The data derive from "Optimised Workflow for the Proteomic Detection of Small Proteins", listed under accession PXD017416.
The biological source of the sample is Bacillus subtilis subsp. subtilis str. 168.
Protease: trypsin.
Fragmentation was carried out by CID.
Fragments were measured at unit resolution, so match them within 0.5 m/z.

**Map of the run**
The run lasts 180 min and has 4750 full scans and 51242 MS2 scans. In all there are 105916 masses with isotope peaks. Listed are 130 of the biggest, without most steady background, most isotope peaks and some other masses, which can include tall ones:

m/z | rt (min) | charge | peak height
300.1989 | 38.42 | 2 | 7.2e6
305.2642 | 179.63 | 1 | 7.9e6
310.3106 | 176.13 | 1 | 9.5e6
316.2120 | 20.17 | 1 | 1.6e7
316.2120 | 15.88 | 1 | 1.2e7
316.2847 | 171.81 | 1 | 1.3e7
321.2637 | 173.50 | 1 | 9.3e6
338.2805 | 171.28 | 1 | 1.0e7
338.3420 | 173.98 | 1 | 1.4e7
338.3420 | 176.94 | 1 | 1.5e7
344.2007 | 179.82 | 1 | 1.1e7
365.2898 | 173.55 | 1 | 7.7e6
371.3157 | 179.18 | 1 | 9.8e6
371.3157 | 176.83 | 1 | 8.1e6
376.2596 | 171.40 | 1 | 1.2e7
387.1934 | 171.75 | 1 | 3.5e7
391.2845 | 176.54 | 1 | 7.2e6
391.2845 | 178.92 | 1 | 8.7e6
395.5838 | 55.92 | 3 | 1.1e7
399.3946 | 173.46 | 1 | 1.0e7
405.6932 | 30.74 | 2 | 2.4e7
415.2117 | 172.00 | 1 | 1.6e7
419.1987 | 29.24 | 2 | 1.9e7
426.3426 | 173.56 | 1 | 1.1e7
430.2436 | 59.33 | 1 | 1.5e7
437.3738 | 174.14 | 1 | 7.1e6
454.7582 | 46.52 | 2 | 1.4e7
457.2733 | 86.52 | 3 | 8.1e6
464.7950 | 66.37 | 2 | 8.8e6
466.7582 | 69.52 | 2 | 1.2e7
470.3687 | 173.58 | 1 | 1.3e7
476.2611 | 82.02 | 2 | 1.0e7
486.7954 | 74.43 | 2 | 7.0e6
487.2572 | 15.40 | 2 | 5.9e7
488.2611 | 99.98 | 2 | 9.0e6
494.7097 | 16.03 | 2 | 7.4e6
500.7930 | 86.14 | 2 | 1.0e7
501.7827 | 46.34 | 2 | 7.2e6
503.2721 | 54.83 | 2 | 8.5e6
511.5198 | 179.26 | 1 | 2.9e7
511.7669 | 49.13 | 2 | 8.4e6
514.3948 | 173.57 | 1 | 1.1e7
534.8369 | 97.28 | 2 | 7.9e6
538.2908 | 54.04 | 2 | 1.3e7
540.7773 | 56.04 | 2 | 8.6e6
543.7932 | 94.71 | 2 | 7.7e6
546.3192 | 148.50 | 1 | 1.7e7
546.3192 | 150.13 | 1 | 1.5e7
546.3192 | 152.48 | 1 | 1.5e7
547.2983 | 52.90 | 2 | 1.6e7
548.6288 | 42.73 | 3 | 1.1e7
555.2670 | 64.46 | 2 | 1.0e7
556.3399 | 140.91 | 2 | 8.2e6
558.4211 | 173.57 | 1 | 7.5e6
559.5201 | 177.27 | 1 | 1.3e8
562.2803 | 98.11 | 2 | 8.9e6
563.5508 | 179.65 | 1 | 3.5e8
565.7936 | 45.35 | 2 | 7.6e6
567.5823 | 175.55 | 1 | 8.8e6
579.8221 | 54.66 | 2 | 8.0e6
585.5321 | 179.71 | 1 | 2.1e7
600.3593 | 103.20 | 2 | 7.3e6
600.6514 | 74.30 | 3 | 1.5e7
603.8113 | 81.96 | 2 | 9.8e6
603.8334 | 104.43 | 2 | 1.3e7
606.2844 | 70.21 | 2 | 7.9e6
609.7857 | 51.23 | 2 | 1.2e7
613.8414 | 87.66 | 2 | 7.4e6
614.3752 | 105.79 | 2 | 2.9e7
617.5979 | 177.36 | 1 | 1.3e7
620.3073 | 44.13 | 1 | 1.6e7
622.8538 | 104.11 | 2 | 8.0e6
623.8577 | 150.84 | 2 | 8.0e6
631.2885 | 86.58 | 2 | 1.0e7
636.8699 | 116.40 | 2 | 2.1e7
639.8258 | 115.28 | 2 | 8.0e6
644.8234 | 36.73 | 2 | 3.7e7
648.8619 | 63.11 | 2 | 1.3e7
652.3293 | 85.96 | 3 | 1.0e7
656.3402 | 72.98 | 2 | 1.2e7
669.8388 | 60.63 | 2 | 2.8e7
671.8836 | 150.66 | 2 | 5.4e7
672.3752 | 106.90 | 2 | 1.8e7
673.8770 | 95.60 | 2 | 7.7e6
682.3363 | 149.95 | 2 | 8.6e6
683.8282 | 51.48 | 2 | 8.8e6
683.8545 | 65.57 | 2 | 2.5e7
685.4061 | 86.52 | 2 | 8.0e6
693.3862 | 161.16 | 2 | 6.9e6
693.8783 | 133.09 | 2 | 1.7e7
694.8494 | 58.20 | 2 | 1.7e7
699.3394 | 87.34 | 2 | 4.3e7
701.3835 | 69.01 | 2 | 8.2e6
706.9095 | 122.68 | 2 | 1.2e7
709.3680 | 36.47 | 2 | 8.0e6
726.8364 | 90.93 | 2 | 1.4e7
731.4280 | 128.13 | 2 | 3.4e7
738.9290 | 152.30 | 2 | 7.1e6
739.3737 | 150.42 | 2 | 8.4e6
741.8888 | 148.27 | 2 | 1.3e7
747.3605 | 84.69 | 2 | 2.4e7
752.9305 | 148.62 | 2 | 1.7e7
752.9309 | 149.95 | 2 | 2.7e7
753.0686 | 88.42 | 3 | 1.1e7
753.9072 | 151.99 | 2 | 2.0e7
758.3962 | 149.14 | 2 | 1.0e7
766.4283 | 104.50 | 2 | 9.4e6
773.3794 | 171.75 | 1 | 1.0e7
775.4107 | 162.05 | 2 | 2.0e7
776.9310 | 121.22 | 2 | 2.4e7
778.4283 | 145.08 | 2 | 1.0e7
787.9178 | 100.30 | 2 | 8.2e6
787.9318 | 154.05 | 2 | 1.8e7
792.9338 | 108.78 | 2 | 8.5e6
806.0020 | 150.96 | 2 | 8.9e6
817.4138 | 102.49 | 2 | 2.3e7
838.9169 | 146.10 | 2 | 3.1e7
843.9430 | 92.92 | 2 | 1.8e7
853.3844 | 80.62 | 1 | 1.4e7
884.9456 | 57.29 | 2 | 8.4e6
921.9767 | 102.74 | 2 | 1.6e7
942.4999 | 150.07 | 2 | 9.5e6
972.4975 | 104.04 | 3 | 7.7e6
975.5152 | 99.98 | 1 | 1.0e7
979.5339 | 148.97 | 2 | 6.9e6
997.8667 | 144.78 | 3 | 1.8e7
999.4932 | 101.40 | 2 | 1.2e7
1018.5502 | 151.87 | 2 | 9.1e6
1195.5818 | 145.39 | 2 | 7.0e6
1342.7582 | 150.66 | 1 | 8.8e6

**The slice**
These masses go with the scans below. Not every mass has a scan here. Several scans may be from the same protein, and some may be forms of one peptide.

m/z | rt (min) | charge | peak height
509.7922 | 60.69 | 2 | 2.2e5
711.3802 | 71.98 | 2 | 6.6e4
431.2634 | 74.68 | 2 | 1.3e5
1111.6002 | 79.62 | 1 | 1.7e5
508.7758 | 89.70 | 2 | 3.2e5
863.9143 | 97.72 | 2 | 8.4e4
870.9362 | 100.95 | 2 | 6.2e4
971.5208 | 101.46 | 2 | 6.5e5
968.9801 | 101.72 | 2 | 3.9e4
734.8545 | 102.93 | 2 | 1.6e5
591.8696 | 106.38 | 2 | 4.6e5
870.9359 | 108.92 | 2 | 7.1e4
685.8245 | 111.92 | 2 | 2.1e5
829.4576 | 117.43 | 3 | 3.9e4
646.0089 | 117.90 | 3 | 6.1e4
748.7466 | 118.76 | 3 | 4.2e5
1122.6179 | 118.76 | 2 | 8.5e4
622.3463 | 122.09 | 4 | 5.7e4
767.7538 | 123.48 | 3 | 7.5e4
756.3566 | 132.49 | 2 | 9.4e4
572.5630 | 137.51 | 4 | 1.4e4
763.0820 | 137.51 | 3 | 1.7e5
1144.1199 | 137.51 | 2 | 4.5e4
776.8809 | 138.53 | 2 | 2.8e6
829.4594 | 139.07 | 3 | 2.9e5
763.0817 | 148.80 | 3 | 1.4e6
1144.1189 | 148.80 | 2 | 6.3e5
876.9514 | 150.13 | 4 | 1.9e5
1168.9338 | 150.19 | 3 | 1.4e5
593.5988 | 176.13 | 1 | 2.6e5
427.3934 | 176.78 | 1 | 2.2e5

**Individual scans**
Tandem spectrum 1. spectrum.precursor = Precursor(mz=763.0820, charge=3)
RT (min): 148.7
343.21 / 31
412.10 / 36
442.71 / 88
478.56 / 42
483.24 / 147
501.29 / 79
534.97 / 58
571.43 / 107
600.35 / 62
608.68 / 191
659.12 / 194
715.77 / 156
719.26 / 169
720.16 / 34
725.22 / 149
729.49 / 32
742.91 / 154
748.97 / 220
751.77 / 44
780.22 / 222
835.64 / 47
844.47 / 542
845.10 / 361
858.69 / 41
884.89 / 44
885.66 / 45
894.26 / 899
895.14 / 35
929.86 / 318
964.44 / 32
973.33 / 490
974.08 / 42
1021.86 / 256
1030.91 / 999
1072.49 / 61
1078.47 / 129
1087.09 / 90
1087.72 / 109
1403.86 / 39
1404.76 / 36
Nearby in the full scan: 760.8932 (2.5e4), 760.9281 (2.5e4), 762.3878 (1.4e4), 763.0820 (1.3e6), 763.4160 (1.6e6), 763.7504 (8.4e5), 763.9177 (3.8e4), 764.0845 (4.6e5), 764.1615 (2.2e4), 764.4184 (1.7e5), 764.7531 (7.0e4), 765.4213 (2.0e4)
Peak identities: 1030.91 y19++, 894.26 y16++, 844.47 y15++, 973.33 y18++, 929.86 y17++, 1021.86 y19-H2O++, 780.22 y14++, 659.12 y12++, 608.68 y11++, 719.26 y20-H2O+++, 715.77 y13++, 725.22 y20+++, 483.24 b5-H2O, 1078.47 y20-H2O++ or y20-NH3++, 571.43 y5, 1087.09 y20++, 442.71 y8++, 501.29 b5, 600.35 b6, 1072.49 b10, 534.97 y10++, 835.64 y15-H2O++, 478.56 y9++, 1403.86 b13, 412.10 b4-H2O, 1404.76 b13 isotope, 729.49 b7, 343.21 b3
Likeliest peptide: [+43.0058]-AIDSAVEELTFIAGQKPVVTR (confidence 0.85)

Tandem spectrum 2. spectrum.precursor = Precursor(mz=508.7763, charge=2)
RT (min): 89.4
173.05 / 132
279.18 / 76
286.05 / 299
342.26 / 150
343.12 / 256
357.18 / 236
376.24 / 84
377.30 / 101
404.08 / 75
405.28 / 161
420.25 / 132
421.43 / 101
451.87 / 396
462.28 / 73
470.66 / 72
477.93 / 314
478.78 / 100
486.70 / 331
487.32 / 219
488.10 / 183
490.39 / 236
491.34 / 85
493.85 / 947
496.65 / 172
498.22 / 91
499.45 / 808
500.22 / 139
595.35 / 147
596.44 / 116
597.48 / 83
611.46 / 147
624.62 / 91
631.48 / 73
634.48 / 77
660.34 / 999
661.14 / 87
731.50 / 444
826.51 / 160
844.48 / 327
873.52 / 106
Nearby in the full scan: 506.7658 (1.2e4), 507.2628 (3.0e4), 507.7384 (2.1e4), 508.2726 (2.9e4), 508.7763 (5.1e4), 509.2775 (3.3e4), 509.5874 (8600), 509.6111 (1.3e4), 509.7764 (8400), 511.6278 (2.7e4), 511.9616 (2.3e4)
Peak identities: no ion series assigned
Likeliest peptide: none found

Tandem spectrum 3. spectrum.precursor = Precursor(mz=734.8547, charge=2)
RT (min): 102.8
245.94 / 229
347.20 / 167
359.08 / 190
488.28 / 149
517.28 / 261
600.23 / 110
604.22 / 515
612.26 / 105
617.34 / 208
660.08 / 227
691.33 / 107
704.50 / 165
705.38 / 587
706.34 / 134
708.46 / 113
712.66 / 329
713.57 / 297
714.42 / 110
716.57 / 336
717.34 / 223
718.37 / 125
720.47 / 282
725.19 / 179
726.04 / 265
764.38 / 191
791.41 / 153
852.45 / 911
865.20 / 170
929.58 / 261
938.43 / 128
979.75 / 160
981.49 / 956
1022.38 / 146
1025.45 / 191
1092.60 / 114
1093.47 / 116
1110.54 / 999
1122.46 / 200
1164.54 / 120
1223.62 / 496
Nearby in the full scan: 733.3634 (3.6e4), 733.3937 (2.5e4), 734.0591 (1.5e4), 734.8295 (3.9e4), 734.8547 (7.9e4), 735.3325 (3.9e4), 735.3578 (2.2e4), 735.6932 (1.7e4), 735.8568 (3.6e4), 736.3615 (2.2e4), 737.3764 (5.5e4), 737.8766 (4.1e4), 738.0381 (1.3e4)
Peak identities: 1110.54 y10, 981.49 y9, 852.45 y8, 705.38 y7, 604.22 y6, 1223.62 y11, 726.04 precursor-H2O++, 517.28 y5, 617.34 b5, 1122.46 b10, 764.38 b6, 359.08 b3, 347.20 y3, 488.28 b4, 706.34 y7 isotope, 1093.47 y10-NH3, 1092.60 y10-H2O, 600.23 b5-NH3, 612.26 y11++
Likeliest peptide: MNIEEFTSGLAEK (confidence 0.99)

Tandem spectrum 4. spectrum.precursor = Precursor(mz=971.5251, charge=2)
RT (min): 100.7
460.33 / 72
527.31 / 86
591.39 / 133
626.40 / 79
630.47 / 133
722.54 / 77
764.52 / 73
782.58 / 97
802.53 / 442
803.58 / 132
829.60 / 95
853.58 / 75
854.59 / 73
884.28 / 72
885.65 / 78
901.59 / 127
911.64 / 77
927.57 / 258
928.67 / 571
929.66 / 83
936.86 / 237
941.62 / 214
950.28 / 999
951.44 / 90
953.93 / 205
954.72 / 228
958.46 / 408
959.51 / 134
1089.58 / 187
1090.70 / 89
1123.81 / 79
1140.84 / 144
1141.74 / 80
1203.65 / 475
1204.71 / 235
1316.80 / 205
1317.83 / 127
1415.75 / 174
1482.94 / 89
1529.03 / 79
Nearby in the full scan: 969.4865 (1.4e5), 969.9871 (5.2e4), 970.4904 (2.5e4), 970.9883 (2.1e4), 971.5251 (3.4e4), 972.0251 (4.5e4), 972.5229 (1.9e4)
Peak identities: 1203.65 y12, 802.53 y8, 958.46 y10, 1204.71 y12 isotope, 941.62 y10-NH3, 1316.80 y13, 1089.58 y11, 1415.75 y14, 1140.84 b10, 959.51 y10 isotope, 630.47 y6, 803.58 y8 isotope, 901.59 y9, 1317.83 y13 isotope, 1090.70 y11 isotope, 1482.94 b14, 527.31 b4, 1141.74 b10 isotope, 626.40 b5, 1123.81 b10-NH3, 1529.03 y15, 722.54 b6-NH3, 853.58 b7, 460.33 y4
Likeliest peptide: [+43.0058]-IEKIVINMGVGDAVQNAK (confidence 0.50) / IEK[+43.0058]IVINMGVGDAVQNAK (confidence 0.35)
Localization is not certain.

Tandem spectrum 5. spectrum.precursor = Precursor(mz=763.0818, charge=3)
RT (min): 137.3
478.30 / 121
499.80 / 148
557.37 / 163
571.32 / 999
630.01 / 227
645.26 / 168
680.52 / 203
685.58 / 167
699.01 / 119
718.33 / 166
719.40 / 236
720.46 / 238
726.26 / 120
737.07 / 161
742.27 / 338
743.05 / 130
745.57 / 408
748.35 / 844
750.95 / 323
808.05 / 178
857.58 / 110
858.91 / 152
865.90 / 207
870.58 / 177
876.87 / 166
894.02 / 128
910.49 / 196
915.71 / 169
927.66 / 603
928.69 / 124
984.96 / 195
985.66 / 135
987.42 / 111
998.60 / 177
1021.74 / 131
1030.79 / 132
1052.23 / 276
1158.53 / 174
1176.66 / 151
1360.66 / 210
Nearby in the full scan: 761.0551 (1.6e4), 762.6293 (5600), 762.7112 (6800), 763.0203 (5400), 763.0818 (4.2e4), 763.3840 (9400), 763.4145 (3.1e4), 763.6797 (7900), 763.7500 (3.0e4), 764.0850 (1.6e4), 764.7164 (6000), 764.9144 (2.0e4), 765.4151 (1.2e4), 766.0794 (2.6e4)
Peak identities: 571.32 y5, 927.66 y8, 742.27 y6, 1052.23 y19++, 630.01 y11++, 1360.66 b13, 865.90 y15++, 680.52 y12++, 910.49 b9-H2O or y8-NH3, 870.58 y7, 998.60 y9, 915.71 y16++, 645.26 b12++, 557.37 b6, 737.07 y13++, 858.91 b16++, 1176.66 b11, 499.80 y9++, 985.66 y18-H2O++, 928.69 y8 isotope
Likeliest peptide: AIDSAVEELTFIAGQK[+43.0058]PVVTR (confidence 0.90)

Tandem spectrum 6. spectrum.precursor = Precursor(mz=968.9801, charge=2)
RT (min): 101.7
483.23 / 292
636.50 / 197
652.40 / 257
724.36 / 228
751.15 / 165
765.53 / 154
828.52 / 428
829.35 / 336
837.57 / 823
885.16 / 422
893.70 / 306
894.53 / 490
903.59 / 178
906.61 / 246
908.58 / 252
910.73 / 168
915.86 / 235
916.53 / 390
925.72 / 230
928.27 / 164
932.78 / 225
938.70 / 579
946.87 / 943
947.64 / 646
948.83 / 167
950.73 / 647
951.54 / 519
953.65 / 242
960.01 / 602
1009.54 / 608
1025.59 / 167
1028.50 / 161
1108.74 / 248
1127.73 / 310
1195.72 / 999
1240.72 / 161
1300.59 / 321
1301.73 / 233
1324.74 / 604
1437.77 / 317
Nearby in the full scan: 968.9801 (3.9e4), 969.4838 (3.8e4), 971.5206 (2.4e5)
Peak identities: 1195.72 y11, 1009.54 y9, 1324.74 y12, 960.01 precursor-H2O++, 894.53 y8, 1437.77 y13, 483.23 b4-NH3, 652.40 y6, 1108.74 y10, 724.36 b6-H2O, 1025.59 b9-H2O, 765.53 y7
Likeliest peptide: QQNELESVDELSYIAAK (confidence 0.99)

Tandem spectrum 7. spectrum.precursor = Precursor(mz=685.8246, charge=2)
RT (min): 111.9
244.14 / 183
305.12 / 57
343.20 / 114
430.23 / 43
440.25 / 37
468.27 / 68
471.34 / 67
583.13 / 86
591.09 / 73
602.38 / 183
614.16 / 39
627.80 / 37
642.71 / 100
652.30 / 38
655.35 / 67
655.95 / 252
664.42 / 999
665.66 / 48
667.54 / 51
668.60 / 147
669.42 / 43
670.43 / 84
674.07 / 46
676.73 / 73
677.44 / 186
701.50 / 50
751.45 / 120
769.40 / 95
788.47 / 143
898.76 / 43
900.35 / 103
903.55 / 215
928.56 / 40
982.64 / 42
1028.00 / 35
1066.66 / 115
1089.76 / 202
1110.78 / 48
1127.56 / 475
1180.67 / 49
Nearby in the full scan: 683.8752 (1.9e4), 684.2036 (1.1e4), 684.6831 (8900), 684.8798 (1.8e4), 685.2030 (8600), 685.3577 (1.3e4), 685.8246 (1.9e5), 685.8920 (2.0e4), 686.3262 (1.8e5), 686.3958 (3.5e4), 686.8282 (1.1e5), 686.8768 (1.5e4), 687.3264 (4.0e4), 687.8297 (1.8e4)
Peak identities: 1127.56 b9, 903.55 y8, 244.14 y2, 602.38 y5, 788.47 y7, 751.45 b6-H2O, 1066.66 y9, 343.20 y3, 900.35 b7, 769.40 b6, 583.13 b4, 670.43 b5, 468.27 b3, 471.34 y4, 305.12 b2, 701.50 y6, 1180.67 y10, 652.30 b5-H2O, 440.25 a3
Likeliest peptide: [+43.0058]-FNYDSVMQVPK (confidence 0.90)

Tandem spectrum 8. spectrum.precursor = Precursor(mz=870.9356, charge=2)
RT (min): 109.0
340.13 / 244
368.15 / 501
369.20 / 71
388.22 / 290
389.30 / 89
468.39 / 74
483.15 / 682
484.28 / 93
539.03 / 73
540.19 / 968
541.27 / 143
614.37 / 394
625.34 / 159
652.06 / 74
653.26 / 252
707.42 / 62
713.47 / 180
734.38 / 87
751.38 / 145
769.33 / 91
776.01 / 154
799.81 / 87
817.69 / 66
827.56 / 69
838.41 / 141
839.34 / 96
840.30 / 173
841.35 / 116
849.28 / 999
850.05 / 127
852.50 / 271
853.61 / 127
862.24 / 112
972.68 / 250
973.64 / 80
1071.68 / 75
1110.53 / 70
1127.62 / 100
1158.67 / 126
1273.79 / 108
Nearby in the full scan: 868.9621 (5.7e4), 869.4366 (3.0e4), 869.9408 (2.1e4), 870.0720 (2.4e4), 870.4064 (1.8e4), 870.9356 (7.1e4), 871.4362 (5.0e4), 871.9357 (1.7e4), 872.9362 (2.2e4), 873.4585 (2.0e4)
Against scan 7, this peptide measures about 370.22 Da heavier. Shared peaks include that scan's b3, b6 and b9. Shifted by that mass: scan 7's y2 to 614.37 (y5 here), y3 to 713.47 (y6 here), y5 to 972.68 (y8 here), y6 to 1071.68 (y9 here), y7 to 1158.67 (y10 here).
Peak identities: 614.37 y5, 653.26 b5-NH3, 972.68 y8, 713.47 y6, 776.01 y13++, 751.38 b6-H2O, 1158.67 y10, 862.24 precursor-H2O++, 1273.79 y11, 1127.62 b9, 769.33 b6, 973.64 y8 isotope, 1071.68 y9, 652.06 b5-H2O, 468.39 b3, 1110.53 b9-NH3
Likeliest peptide: [+43.0058]-FNYDSVMQVPKIEK (confidence 0.85)

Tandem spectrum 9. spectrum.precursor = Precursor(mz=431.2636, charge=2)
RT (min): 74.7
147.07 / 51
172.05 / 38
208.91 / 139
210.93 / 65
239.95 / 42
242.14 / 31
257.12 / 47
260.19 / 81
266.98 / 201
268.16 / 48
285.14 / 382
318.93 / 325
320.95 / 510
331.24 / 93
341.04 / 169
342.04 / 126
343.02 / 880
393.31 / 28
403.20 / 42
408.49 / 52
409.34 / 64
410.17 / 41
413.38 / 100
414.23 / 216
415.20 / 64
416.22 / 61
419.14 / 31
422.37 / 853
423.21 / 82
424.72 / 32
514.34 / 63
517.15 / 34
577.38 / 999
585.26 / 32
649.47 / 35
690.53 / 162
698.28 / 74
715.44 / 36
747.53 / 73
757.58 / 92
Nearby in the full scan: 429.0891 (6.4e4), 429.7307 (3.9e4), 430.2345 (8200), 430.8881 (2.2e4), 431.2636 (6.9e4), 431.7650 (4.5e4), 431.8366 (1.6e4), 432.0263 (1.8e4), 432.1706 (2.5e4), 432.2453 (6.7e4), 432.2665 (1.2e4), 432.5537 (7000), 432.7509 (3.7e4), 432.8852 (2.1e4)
Peak identities: 577.38 y5, 422.37 precursor-H2O++, 285.14 b3, 414.23 b4-H2O, 690.53 y6, 413.38 y4-NH3, 331.24 y3, 260.19 y2, 747.53 y7, 514.34 b5-NH3, 147.07 y1, 257.12 a3, 172.05 b2, 715.44 b7, 585.26 b6-NH3, 242.14 y2-H2O
Likeliest peptide: NGLFVALK (confidence 0.95)

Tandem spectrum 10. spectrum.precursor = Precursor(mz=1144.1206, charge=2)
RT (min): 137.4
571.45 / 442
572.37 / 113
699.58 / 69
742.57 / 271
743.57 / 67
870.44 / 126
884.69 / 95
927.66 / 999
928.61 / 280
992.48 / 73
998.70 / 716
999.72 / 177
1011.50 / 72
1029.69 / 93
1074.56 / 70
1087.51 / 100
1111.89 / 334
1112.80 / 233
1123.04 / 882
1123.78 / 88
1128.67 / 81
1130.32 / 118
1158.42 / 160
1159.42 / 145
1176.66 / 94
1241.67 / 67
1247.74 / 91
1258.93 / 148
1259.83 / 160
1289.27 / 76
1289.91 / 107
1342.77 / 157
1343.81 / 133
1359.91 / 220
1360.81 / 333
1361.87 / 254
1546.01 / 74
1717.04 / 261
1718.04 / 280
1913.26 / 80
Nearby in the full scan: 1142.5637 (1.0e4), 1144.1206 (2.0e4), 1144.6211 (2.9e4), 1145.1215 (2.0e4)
Peak identities: 927.66 y8, 998.70 y9, 571.45 y5, 1111.89 y10, 1360.81 b13, 1718.04 b16 isotope, 928.61 b9, 742.57 y6, 1717.04 b16, 1361.87 b13 isotope, 1112.80 y10 isotope, 1359.91 y12, 999.72 y9 isotope, 1342.77 b13-H2O, 1258.93 y11, 1343.81 b13-H2O isotope, 870.44 y7, 572.37 y5 isotope, 1289.91 b12, 1176.66 b11, 1029.69 b10, 1913.26 b18, 1546.01 b15, 1011.50 b10-H2O, 1241.67 y11-NH3, 743.57 y6 isotope
Likeliest peptide: AIDSAVEELTFIAGQK[+43.0058]PVVTR (confidence 0.40)

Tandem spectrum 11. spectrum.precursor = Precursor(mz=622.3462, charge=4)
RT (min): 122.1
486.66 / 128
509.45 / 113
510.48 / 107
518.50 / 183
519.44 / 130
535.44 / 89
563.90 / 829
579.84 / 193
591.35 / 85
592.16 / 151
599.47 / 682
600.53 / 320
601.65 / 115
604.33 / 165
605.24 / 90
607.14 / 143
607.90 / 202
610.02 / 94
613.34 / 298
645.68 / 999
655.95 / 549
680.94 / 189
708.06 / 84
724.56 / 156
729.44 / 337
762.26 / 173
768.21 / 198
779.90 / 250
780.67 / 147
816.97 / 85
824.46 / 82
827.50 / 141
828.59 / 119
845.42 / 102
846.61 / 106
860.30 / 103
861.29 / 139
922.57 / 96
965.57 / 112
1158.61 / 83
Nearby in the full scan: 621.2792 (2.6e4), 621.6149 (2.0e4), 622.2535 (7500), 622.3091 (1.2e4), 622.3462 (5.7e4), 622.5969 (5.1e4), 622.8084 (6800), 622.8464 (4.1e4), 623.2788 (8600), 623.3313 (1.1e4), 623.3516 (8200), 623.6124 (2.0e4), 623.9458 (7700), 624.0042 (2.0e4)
Peak identities: 645.68 b12++, 563.90 y10++, 599.47 y11++, 655.95 y12++, 729.44 y13++, 779.90 y14++, 768.21 y21+++, 579.84 b11-H2O++, 680.94 b13++, 518.50 y4, 965.57 y17++, 535.44 y9++, 1158.61 b11-H2O
Likeliest peptide: AIDSAVEELTFIAGQKPVVTRAK[+43.0058] (confidence 0.30) / AIDSAVEELTFIAGQK[+43.0058]PVVTRAK (confidence 0.10)
Localization is not certain.

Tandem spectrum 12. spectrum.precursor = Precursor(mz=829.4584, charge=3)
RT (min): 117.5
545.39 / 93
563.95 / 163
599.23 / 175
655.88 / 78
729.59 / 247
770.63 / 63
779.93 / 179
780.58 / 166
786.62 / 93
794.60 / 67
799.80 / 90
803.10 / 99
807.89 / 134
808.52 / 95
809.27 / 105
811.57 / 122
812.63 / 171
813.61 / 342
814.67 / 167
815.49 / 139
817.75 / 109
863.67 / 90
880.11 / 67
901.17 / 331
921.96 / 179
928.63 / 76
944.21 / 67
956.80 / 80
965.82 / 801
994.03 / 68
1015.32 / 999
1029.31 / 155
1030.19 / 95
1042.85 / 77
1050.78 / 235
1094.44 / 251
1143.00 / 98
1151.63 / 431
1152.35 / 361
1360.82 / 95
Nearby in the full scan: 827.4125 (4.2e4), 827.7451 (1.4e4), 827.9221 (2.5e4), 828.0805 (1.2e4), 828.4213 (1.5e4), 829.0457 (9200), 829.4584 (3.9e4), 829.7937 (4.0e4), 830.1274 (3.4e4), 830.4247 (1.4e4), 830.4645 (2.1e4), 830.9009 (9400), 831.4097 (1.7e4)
Peak identities: 1015.32 y18++, 965.82 y17++, 1151.63 y21++, 901.17 y16++, 1094.44 y20++, 729.59 y13++, 1050.78 y19++, 779.93 y14++, 599.23 y11++, 563.95 y10++, 1360.82 b13, 655.88 y12++, 928.63 b9, 770.63 y7
Likeliest peptide: AIDSAVEELTFIAGQK[+43.0058]PVVTRAK (confidence 0.40) / AIDSAVEELTFIAGQKPVVTRAK[+43.0058] (confidence 0.15)
Localization is not certain.

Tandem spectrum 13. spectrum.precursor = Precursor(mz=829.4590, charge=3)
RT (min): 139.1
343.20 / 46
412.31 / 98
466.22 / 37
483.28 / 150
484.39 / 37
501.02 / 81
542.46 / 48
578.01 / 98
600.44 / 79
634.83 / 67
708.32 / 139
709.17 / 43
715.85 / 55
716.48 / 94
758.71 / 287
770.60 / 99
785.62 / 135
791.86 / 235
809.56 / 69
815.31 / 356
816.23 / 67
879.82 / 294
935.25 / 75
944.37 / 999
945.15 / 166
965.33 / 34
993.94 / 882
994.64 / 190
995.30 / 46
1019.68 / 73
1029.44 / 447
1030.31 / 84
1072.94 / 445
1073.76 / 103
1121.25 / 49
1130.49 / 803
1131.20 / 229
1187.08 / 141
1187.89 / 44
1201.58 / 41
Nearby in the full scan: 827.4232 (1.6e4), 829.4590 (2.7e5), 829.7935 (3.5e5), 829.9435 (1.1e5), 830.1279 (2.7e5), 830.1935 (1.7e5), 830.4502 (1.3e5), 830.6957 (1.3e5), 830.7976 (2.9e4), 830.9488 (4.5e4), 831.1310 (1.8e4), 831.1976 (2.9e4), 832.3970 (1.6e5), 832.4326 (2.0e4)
Compared with scan 1, this peptide measures about 199.13 Da heavier. Recurring here: scan 1's b3 and b6. Shifted by that mass, divided by the ion's charge: scan 1's y5 to 770.60 (y7 here), y8++ to 542.46 (y10++ here), y9++ to 578.01 (y11++ here), y10++ to 634.83 (y12++ here), y11++ to 708.32 (y13++ here).
Peak identities: 944.37 y17++, 993.94 y18++, 1130.49 y21++, 1029.44 y19++, 1072.94 y20++, 815.31 y15++, 879.82 y16++, 758.71 y14++, 791.86 y22+++, 483.28 b5-H2O, 1187.08 y22++, 708.32 y13++, 770.60 y7, 578.01 y11++, 412.31 b4-H2O, 600.44 b6, 935.25 y17-H2O++, 634.83 y12++, 715.85 y20+++, 1121.25 y21-H2O++, 542.46 y10++, 343.20 b3, 1201.58 b11-H2O, 484.39 b5-H2O isotope
Likeliest peptide: [+43.0058]-AIDSAVEELTFIAGQKPVVTRAK (confidence 0.85)

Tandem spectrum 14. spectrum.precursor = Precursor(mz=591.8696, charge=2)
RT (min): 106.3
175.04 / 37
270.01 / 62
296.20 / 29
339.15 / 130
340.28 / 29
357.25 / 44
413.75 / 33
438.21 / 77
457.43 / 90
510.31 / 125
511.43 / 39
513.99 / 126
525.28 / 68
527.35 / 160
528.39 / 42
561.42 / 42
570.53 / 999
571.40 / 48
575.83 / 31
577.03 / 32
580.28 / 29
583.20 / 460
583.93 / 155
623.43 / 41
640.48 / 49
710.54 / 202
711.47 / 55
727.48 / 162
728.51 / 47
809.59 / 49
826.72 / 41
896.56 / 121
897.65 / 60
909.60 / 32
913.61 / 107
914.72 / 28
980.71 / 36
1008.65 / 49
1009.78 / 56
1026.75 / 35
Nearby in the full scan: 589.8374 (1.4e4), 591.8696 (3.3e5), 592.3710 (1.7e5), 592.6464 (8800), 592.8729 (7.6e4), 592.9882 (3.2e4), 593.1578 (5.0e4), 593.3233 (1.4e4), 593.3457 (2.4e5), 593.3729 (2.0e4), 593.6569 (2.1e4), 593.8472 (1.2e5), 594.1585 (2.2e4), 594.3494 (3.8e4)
Peak identities: 583.20 precursor-H2O++, 710.54 y6-NH3, 727.48 y6, 527.35 y4, 339.15 b3-H2O, 513.99 y9++, 510.31 y4-NH3, 896.56 y8-NH3, 913.61 y8, 457.43 y8++, 438.21 b4-H2O, 525.28 b5-H2O, 897.65 y8-NH3 isotope, 711.47 y6-NH3 isotope, 809.59 y7-NH3, 640.48 y5, 728.51 y6 isotope, 357.25 b3, 528.39 y4 isotope, 623.43 y5-NH3, 511.43 y4-NH3 isotope, 175.04 y1, 980.71 a9, 1026.75 y9, 413.75 y7++, 909.60 b8, 914.72 y8 isotope
Likeliest peptide: [+43.0058]-LISVSLPRVR (confidence 0.85)

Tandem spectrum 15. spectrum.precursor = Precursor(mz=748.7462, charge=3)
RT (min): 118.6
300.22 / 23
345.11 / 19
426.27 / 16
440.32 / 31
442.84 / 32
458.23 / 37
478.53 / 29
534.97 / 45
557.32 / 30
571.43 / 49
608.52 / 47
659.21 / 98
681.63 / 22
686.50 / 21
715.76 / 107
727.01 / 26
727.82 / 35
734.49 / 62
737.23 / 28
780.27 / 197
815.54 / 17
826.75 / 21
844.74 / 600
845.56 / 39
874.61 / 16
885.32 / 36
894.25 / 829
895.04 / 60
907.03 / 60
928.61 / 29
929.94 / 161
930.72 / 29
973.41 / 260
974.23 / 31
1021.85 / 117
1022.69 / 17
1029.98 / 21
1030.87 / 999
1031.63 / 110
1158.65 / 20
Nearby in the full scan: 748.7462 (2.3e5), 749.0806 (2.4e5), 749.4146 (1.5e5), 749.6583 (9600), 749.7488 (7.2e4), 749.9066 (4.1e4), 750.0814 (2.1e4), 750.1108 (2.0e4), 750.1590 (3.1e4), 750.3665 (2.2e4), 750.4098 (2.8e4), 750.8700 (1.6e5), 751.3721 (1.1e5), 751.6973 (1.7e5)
Against scan 5, the neutral mass is about 43.01 Da lighter. Shared peaks include scan 5's b6 and y5. Moved by the same mass, divided by the ion's charge: that scan's y9++ to 478.53, y11++ to 608.52, y12++ to 659.21, y13++ to 715.76, y15++ to 844.74.
Peak identities: 1030.87 y19++, 894.25 y16++, 844.74 y15++, 973.41 y18++, 780.27 y14++, 929.94 y17++, 1021.85 y19-H2O++, 715.76 y13++, 659.21 y12++, 571.43 y5, 608.52 y11++, 534.97 y10++, 458.23 b5, 442.84 y8++, 440.32 b5-H2O, 557.32 b6, 478.53 y9++, 928.61 b9, 300.22 b3, 686.50 b7, 815.54 b8
Likeliest peptide: AIDSAVEELTFIAGQKPVVTR (confidence 0.99)

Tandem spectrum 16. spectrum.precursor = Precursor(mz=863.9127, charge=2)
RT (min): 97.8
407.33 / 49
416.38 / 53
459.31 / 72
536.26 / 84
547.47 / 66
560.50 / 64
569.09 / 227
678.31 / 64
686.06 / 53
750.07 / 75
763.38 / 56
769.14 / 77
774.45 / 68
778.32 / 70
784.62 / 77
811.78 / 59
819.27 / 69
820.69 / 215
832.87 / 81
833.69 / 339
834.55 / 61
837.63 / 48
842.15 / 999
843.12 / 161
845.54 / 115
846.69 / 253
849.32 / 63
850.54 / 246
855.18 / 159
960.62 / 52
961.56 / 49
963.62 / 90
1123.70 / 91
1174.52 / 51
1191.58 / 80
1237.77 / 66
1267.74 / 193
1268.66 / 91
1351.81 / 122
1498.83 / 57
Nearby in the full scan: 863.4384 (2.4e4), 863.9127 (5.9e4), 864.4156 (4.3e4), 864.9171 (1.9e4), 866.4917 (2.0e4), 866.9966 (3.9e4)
Peak identities: 850.54 y7, 855.18 precursor-H2O++, 1351.81 y11, 1123.70 y9, 963.62 y8, 536.26 y4, 1191.58 b10, 750.07 y12++, 1237.77 y10, 1498.83 y12, 763.38 y6, 1174.52 b10-NH3, 407.33 y3
Likeliest peptide: NNFNNC[+57.0215]ISNIEFLK (confidence 0.99)

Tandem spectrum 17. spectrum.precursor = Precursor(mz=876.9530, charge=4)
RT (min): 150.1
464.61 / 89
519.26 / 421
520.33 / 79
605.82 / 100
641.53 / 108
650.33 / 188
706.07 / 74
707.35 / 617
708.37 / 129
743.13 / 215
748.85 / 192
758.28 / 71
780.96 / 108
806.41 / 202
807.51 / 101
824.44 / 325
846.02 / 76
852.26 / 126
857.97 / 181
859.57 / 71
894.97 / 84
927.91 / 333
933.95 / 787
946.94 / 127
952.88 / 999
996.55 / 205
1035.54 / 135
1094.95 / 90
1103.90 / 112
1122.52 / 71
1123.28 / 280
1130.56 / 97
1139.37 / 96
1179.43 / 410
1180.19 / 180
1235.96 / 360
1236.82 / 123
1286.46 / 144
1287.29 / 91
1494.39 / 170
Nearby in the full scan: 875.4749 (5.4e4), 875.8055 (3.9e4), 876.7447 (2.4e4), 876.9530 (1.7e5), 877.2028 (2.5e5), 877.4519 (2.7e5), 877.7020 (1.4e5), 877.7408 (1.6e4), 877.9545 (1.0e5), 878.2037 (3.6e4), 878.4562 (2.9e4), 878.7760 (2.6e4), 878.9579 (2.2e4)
Peak identities: no ion series assigned
Likeliest peptide: unknown

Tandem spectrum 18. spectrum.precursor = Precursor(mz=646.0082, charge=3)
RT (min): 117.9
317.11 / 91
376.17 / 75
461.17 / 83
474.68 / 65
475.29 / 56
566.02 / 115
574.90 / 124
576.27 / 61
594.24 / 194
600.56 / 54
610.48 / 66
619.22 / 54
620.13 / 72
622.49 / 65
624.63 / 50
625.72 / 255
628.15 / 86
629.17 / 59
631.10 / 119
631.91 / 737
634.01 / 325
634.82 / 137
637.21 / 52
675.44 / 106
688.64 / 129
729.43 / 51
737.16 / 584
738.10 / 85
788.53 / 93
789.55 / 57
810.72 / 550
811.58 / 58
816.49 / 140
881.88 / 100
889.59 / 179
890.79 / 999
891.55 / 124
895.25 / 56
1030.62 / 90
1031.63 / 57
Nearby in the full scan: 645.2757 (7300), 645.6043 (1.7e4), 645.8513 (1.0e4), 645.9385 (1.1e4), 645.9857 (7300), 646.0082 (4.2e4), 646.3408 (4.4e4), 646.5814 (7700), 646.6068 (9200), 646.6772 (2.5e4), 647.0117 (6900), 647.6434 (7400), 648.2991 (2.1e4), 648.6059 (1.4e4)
Peak identities: 890.79 y15++, 737.16 y13++, 810.72 y14++, 594.24 y15+++, 889.59 y8, 688.64 y12++, 574.90 b9++, 566.02 b9-H2O++, 675.44 y6, 788.53 y7, 317.11 b2, 620.13 y11++, 622.49 b10-H2O++, 576.27 y5, 789.55 y7 isotope, 729.43 b12-H2O++
Likeliest peptide: [+43.0058]-IC[+57.0215]FPHLHVTIVDSLNK (confidence 0.85)

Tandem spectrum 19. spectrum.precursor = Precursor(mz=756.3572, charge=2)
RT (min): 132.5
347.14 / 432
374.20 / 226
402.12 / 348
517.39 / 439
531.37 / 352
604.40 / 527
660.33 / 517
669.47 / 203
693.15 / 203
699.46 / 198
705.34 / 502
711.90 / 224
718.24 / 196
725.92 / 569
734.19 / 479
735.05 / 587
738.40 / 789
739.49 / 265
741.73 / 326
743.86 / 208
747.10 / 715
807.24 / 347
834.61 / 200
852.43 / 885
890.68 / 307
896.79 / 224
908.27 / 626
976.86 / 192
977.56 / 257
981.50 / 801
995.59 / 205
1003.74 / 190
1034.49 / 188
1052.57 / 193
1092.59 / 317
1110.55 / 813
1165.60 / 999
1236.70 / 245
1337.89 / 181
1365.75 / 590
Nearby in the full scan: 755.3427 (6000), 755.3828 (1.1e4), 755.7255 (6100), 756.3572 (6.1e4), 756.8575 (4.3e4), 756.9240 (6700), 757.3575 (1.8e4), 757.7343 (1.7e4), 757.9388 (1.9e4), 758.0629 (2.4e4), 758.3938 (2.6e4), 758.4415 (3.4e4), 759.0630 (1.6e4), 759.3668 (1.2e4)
Relative to scan 3, the neutral mass is about 43.01 Da heavier. The peaks in common include scan 3's y3, y5, y6, y7, y8, y9 and y10. Moved by the same mass: that scan's b3 to 402.12, b4 to 531.37, b5 to 660.33, b6 to 807.24, b10 to 1165.60.
Peak identities: 1165.60 b10, 852.43 y8, 1110.55 y10, 981.50 y9, 747.10 precursor-H2O++, 908.27 b7, 1365.75 b12, 604.40 y6, 660.33 b5, 705.34 y7, 517.39 y5, 347.14 y3, 531.37 b4, 402.12 b3, 807.24 b6, 977.56 b8-H2O, 1236.70 b11, 374.20 a3, 995.59 b8, 669.47 y12++, 1052.57 b9, 1034.49 b9-H2O, 1337.89 y12
Likeliest peptide: [+43.0058]-MNIEEFTSGLAEK (confidence 0.90)

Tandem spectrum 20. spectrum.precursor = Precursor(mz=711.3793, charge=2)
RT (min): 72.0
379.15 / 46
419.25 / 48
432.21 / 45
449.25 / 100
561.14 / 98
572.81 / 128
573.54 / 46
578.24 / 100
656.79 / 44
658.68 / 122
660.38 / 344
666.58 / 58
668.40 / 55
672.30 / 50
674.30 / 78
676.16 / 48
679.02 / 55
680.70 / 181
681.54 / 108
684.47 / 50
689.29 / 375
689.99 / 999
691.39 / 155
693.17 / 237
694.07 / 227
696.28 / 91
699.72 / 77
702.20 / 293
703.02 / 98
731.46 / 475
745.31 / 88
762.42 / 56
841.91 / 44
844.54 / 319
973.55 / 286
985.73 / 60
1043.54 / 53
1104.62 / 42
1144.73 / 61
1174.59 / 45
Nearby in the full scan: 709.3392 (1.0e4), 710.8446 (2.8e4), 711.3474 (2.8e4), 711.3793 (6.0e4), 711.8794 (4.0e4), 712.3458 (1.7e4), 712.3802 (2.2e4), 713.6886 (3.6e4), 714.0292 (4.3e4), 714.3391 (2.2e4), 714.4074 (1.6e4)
Peak identities: 731.46 y7, 660.38 y6, 844.54 y8, 702.20 precursor-H2O++, 973.55 y9, 691.39 b5, 572.81 y10++, 449.25 b3, 578.24 b4, 561.14 b4-NH3, 745.31 b6-NH3, 674.30 b5-NH3, 1144.73 y10, 762.42 b6, 1043.54 b9, 379.15 y3, 1174.59 b10, 432.21 b3-NH3
Likeliest peptide: YNK[+43.0058]EIAPALMTK (confidence 0.90)

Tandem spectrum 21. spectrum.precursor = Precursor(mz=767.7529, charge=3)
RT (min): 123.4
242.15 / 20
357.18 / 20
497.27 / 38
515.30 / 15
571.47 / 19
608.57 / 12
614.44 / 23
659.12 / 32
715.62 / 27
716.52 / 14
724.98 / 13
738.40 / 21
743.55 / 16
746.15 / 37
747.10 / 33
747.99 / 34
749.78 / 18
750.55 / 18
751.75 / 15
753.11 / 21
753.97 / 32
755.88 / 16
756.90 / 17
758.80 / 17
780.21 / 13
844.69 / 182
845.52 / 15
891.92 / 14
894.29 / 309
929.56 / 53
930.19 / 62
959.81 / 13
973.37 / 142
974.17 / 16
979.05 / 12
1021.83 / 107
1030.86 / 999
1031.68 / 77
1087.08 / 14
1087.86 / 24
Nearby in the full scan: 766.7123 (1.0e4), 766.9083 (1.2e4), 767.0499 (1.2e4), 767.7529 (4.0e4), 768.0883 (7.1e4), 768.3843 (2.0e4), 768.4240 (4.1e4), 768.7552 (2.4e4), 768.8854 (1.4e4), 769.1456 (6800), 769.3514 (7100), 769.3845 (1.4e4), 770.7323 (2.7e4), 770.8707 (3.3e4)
Compared with scan 15, this peptide measures about 57.02 Da heavier. Recurring here: that scan's y12++, y13++, y15++, y16++, y17++, y18++ and y19++. Moved by the same mass: scan 15's b6 to 614.44.
Peak identities: 1030.86 y19++, 894.29 y16++, 844.69 y15++, 973.37 y18++, 1021.83 y19-H2O++, 929.56 y17++, 497.27 b5-H2O, 659.12 y12++, 715.62 y13++, 614.44 b6
Likeliest peptide: [+57.0215]-AIDSAVEELTFIAGQKPVVTR (confidence 0.85)

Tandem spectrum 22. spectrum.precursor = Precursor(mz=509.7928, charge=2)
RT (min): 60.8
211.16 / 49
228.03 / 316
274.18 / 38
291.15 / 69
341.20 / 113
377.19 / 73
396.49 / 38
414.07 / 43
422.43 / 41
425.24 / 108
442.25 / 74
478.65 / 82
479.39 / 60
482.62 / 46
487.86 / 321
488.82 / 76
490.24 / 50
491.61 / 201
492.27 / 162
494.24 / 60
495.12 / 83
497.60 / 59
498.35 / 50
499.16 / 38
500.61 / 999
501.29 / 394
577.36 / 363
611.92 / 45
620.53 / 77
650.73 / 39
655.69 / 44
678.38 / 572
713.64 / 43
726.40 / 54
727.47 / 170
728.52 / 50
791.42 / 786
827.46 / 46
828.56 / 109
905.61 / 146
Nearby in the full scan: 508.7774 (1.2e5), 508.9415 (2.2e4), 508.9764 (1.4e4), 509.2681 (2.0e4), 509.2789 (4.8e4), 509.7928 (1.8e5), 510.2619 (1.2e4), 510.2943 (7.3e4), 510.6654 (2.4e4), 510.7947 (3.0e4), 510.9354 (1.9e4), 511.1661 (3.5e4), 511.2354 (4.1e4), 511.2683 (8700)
Peak identities: 500.61 precursor-H2O++, 791.42 y7, 678.38 y6, 577.36 y5, 228.03 b2, 905.61 y8, 341.20 b3, 425.24 b4-NH3, 442.25 b4, 377.19 y3, 726.40 b7-NH3, 490.24 y4, 211.16 b2-NH3
Likeliest peptide: INLTSITEK (confidence 0.99)

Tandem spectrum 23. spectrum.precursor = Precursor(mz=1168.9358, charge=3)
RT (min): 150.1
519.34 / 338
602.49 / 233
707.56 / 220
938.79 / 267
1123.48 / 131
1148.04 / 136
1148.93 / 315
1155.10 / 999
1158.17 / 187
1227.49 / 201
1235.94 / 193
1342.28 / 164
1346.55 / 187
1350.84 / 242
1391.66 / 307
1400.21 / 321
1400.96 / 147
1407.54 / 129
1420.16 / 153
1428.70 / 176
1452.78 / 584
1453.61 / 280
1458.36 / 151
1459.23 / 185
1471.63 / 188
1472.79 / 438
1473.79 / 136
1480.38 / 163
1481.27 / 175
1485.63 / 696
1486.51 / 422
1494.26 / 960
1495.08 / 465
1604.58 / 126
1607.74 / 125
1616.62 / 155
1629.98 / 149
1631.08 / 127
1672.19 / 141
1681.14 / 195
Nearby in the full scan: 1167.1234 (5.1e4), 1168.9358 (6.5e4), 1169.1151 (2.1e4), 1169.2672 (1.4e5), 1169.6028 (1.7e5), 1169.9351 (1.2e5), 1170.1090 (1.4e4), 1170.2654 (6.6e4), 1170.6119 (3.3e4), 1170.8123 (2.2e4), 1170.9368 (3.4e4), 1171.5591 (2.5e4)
Peak identities: no ion series assigned
Likeliest peptide: not identified

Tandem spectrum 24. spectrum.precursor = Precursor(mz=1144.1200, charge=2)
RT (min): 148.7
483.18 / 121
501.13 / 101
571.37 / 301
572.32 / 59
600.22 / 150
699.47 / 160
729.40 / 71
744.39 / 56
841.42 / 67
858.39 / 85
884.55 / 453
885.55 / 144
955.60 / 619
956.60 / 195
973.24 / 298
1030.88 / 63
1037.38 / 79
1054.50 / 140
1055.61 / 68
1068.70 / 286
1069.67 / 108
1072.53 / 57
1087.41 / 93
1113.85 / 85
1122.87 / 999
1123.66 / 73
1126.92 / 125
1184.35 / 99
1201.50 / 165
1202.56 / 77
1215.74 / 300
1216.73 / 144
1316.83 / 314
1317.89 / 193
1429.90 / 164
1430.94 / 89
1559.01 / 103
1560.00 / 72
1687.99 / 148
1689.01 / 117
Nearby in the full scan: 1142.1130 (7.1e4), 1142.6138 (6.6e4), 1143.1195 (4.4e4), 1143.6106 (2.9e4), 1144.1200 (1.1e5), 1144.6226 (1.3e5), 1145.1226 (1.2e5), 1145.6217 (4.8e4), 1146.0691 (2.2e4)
The same neutral mass as scan 1, in a different charge state and at about the same time. Recurring here: that scan's b5, b6, b7, b10, y5, y18++, y19++ and y20++.
Peak identities: 955.60 y9, 884.55 y8, 1316.83 y12, 571.37 y5, 1215.74 y11, 973.24 y18++, 1068.70 y10, 956.60 y9 isotope, 1317.89 y12 isotope, 1201.50 b11-H2O, 1429.90 y13, 699.47 y6, 600.22 b6, 1687.99 y15, 885.55 y8 isotope, 1216.73 y11 isotope, 1054.50 b10-H2O, 483.18 b5-H2O, 1689.01 y15 isotope, 1069.67 y10 isotope, 1559.01 y14, 501.13 b5, 1087.41 y20++, 1430.94 y13 isotope, 858.39 b8, 1202.56 b11-H2O isotope, 1560.00 y14 isotope, 729.40 b7, 1055.61 b10-H2O isotope, 841.42 b8-NH3, 1030.88 y19++, 1072.53 b10
Likeliest peptide: [+43.0058]-AIDSAVEELTFIAGQKPVVTR (confidence 0.85)

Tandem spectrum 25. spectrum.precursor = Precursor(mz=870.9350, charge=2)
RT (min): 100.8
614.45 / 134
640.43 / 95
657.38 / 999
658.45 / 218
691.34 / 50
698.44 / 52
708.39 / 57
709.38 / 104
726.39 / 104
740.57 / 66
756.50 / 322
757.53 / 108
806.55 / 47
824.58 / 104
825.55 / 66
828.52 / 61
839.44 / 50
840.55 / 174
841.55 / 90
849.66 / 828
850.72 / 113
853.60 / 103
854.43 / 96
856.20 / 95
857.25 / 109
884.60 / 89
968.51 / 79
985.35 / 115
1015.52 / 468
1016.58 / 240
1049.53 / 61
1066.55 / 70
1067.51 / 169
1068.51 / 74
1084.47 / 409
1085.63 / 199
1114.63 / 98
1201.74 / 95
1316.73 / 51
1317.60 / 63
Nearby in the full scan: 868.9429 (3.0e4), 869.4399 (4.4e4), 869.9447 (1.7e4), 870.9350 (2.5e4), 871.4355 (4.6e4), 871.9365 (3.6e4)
Peak identities: 657.38 y5, 1015.52 y8, 1084.47 b9, 756.50 y6, 1016.58 y8 isotope, 658.45 y5 isotope, 1085.63 b9 isotope, 1067.51 b9-NH3, 985.35 b8, 857.25 b7, 757.53 y6 isotope, 709.38 b6-NH3, 726.39 b6, 1114.63 y9, 640.43 y5-NH3, 1201.74 y10, 884.60 y7, 968.51 b8-NH3, 1068.51 b9-NH3 isotope, 1066.55 b9-H2O, 740.57 y12++, 708.39 b6-H2O, 698.44 a6, 1316.73 y11, 839.44 b7-H2O
Likeliest peptide: FNYDSVMQVPK[+43.0058]IEK (confidence 0.85)

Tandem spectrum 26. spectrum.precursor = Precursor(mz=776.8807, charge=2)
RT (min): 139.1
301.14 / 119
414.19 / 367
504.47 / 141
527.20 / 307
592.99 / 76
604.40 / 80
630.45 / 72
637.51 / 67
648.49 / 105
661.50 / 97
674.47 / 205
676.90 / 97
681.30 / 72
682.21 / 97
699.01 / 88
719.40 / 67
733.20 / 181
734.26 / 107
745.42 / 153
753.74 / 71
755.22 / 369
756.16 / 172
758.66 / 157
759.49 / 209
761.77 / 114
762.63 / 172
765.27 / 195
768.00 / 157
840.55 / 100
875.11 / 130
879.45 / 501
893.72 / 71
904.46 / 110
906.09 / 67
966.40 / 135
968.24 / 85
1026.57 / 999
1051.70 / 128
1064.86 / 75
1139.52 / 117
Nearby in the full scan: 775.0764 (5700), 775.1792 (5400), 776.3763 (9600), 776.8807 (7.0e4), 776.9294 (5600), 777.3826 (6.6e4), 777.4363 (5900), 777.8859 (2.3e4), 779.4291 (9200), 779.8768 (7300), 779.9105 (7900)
Peak identities: 1026.57 y8, 879.45 y7, 414.19 b3, 527.20 b4, 674.47 b5, 765.27 y6-NH3, 768.00 precursor-H2O++, 301.14 b2, 1139.52 y9
Likeliest peptide: [+43.0058]-EQLIFPEIDYDK (confidence 0.40)

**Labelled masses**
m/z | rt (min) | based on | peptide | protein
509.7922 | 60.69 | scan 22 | INLTSITEK | rsmG
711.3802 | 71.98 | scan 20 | YNK[+43.0058]EIAPALMTK | rplE
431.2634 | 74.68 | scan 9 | NGLFVALK | rsmG
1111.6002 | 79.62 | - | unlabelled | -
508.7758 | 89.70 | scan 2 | unlabelled | -
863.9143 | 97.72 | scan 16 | NNFNNC[+57.0215]ISNIEFLK | rapK
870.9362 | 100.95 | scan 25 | FNYDSVMQVPK[+43.0058]IEK | rplE
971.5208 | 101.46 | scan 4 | [+43.0058]-IEKIVINMGVGDAVQNAK (site uncertain) | rplE
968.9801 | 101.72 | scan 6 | QQNELESVDELSYIAAK | rapK
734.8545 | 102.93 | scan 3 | MNIEEFTSGLAEK | rsmG
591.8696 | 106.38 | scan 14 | [+43.0058]-LISVSLPRVR | rplE
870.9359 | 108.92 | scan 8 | [+43.0058]-FNYDSVMQVPKIEK | rplE
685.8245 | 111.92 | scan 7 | [+43.0058]-FNYDSVMQVPK | rplE
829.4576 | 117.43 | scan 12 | AIDSAVEELTFIAGQK[+43.0058]PVVTRAK (only a guess) | rplE, if the peptide is right
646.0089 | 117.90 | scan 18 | [+43.0058]-IC[+57.0215]FPHLHVTIVDSLNK | rsmG
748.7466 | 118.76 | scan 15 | AIDSAVEELTFIAGQKPVVTR | rplE
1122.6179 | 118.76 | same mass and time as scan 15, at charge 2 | AIDSAVEELTFIAGQKPVVTR | rplE
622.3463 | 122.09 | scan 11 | AIDSAVEELTFIAGQKPVVTRAK[+43.0058] (only a guess) | rplE, if the peptide is right
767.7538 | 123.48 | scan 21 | [+57.0215]-AIDSAVEELTFIAGQKPVVTR | rplE
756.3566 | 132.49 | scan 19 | [+43.0058]-MNIEEFTSGLAEK | rsmG
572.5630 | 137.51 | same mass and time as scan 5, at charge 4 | AIDSAVEELTFIAGQK[+43.0058]PVVTR | rplE
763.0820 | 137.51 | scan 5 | AIDSAVEELTFIAGQK[+43.0058]PVVTR | rplE
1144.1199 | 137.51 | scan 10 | AIDSAVEELTFIAGQK[+43.0058]PVVTR (only a guess) | rplE, if the peptide is right
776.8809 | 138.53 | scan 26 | [+43.0058]-EQLIFPEIDYDK (only a guess) | rplE, if the peptide is right
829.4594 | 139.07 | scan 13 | [+43.0058]-AIDSAVEELTFIAGQKPVVTRAK | rplE
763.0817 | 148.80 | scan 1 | [+43.0058]-AIDSAVEELTFIAGQKPVVTR | rplE
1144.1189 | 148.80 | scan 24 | [+43.0058]-AIDSAVEELTFIAGQKPVVTR | rplE
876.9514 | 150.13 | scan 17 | unlabelled | -
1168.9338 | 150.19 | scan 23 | unlabelled | -
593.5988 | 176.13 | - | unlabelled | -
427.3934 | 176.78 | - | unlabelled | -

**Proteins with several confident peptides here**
- Scans 1, 4, 5, 7, 8, 13, 14, 15, 20, 21, 24 and 25: 7 peptides of Large ribosomal subunit protein uL5 (rplE, P12877). These scans cover residues 8-71 and 103-112 of its 179 residues. Scans 10, 11, 12 and 26 may belong here too.
- Scans 3, 9, 18, 19 and 22: 4 peptides of Ribosomal RNA small subunit methyltransferase G (rsmG, P25813). These scans cover residues 1-13, 39-47, 89-104 and 166-173 of its 239 residues.
- Scans 6 and 16: 2 peptides of Regulatory protein RapK (rapK, O34930). These scans cover residues 309-339 of its 371 residues.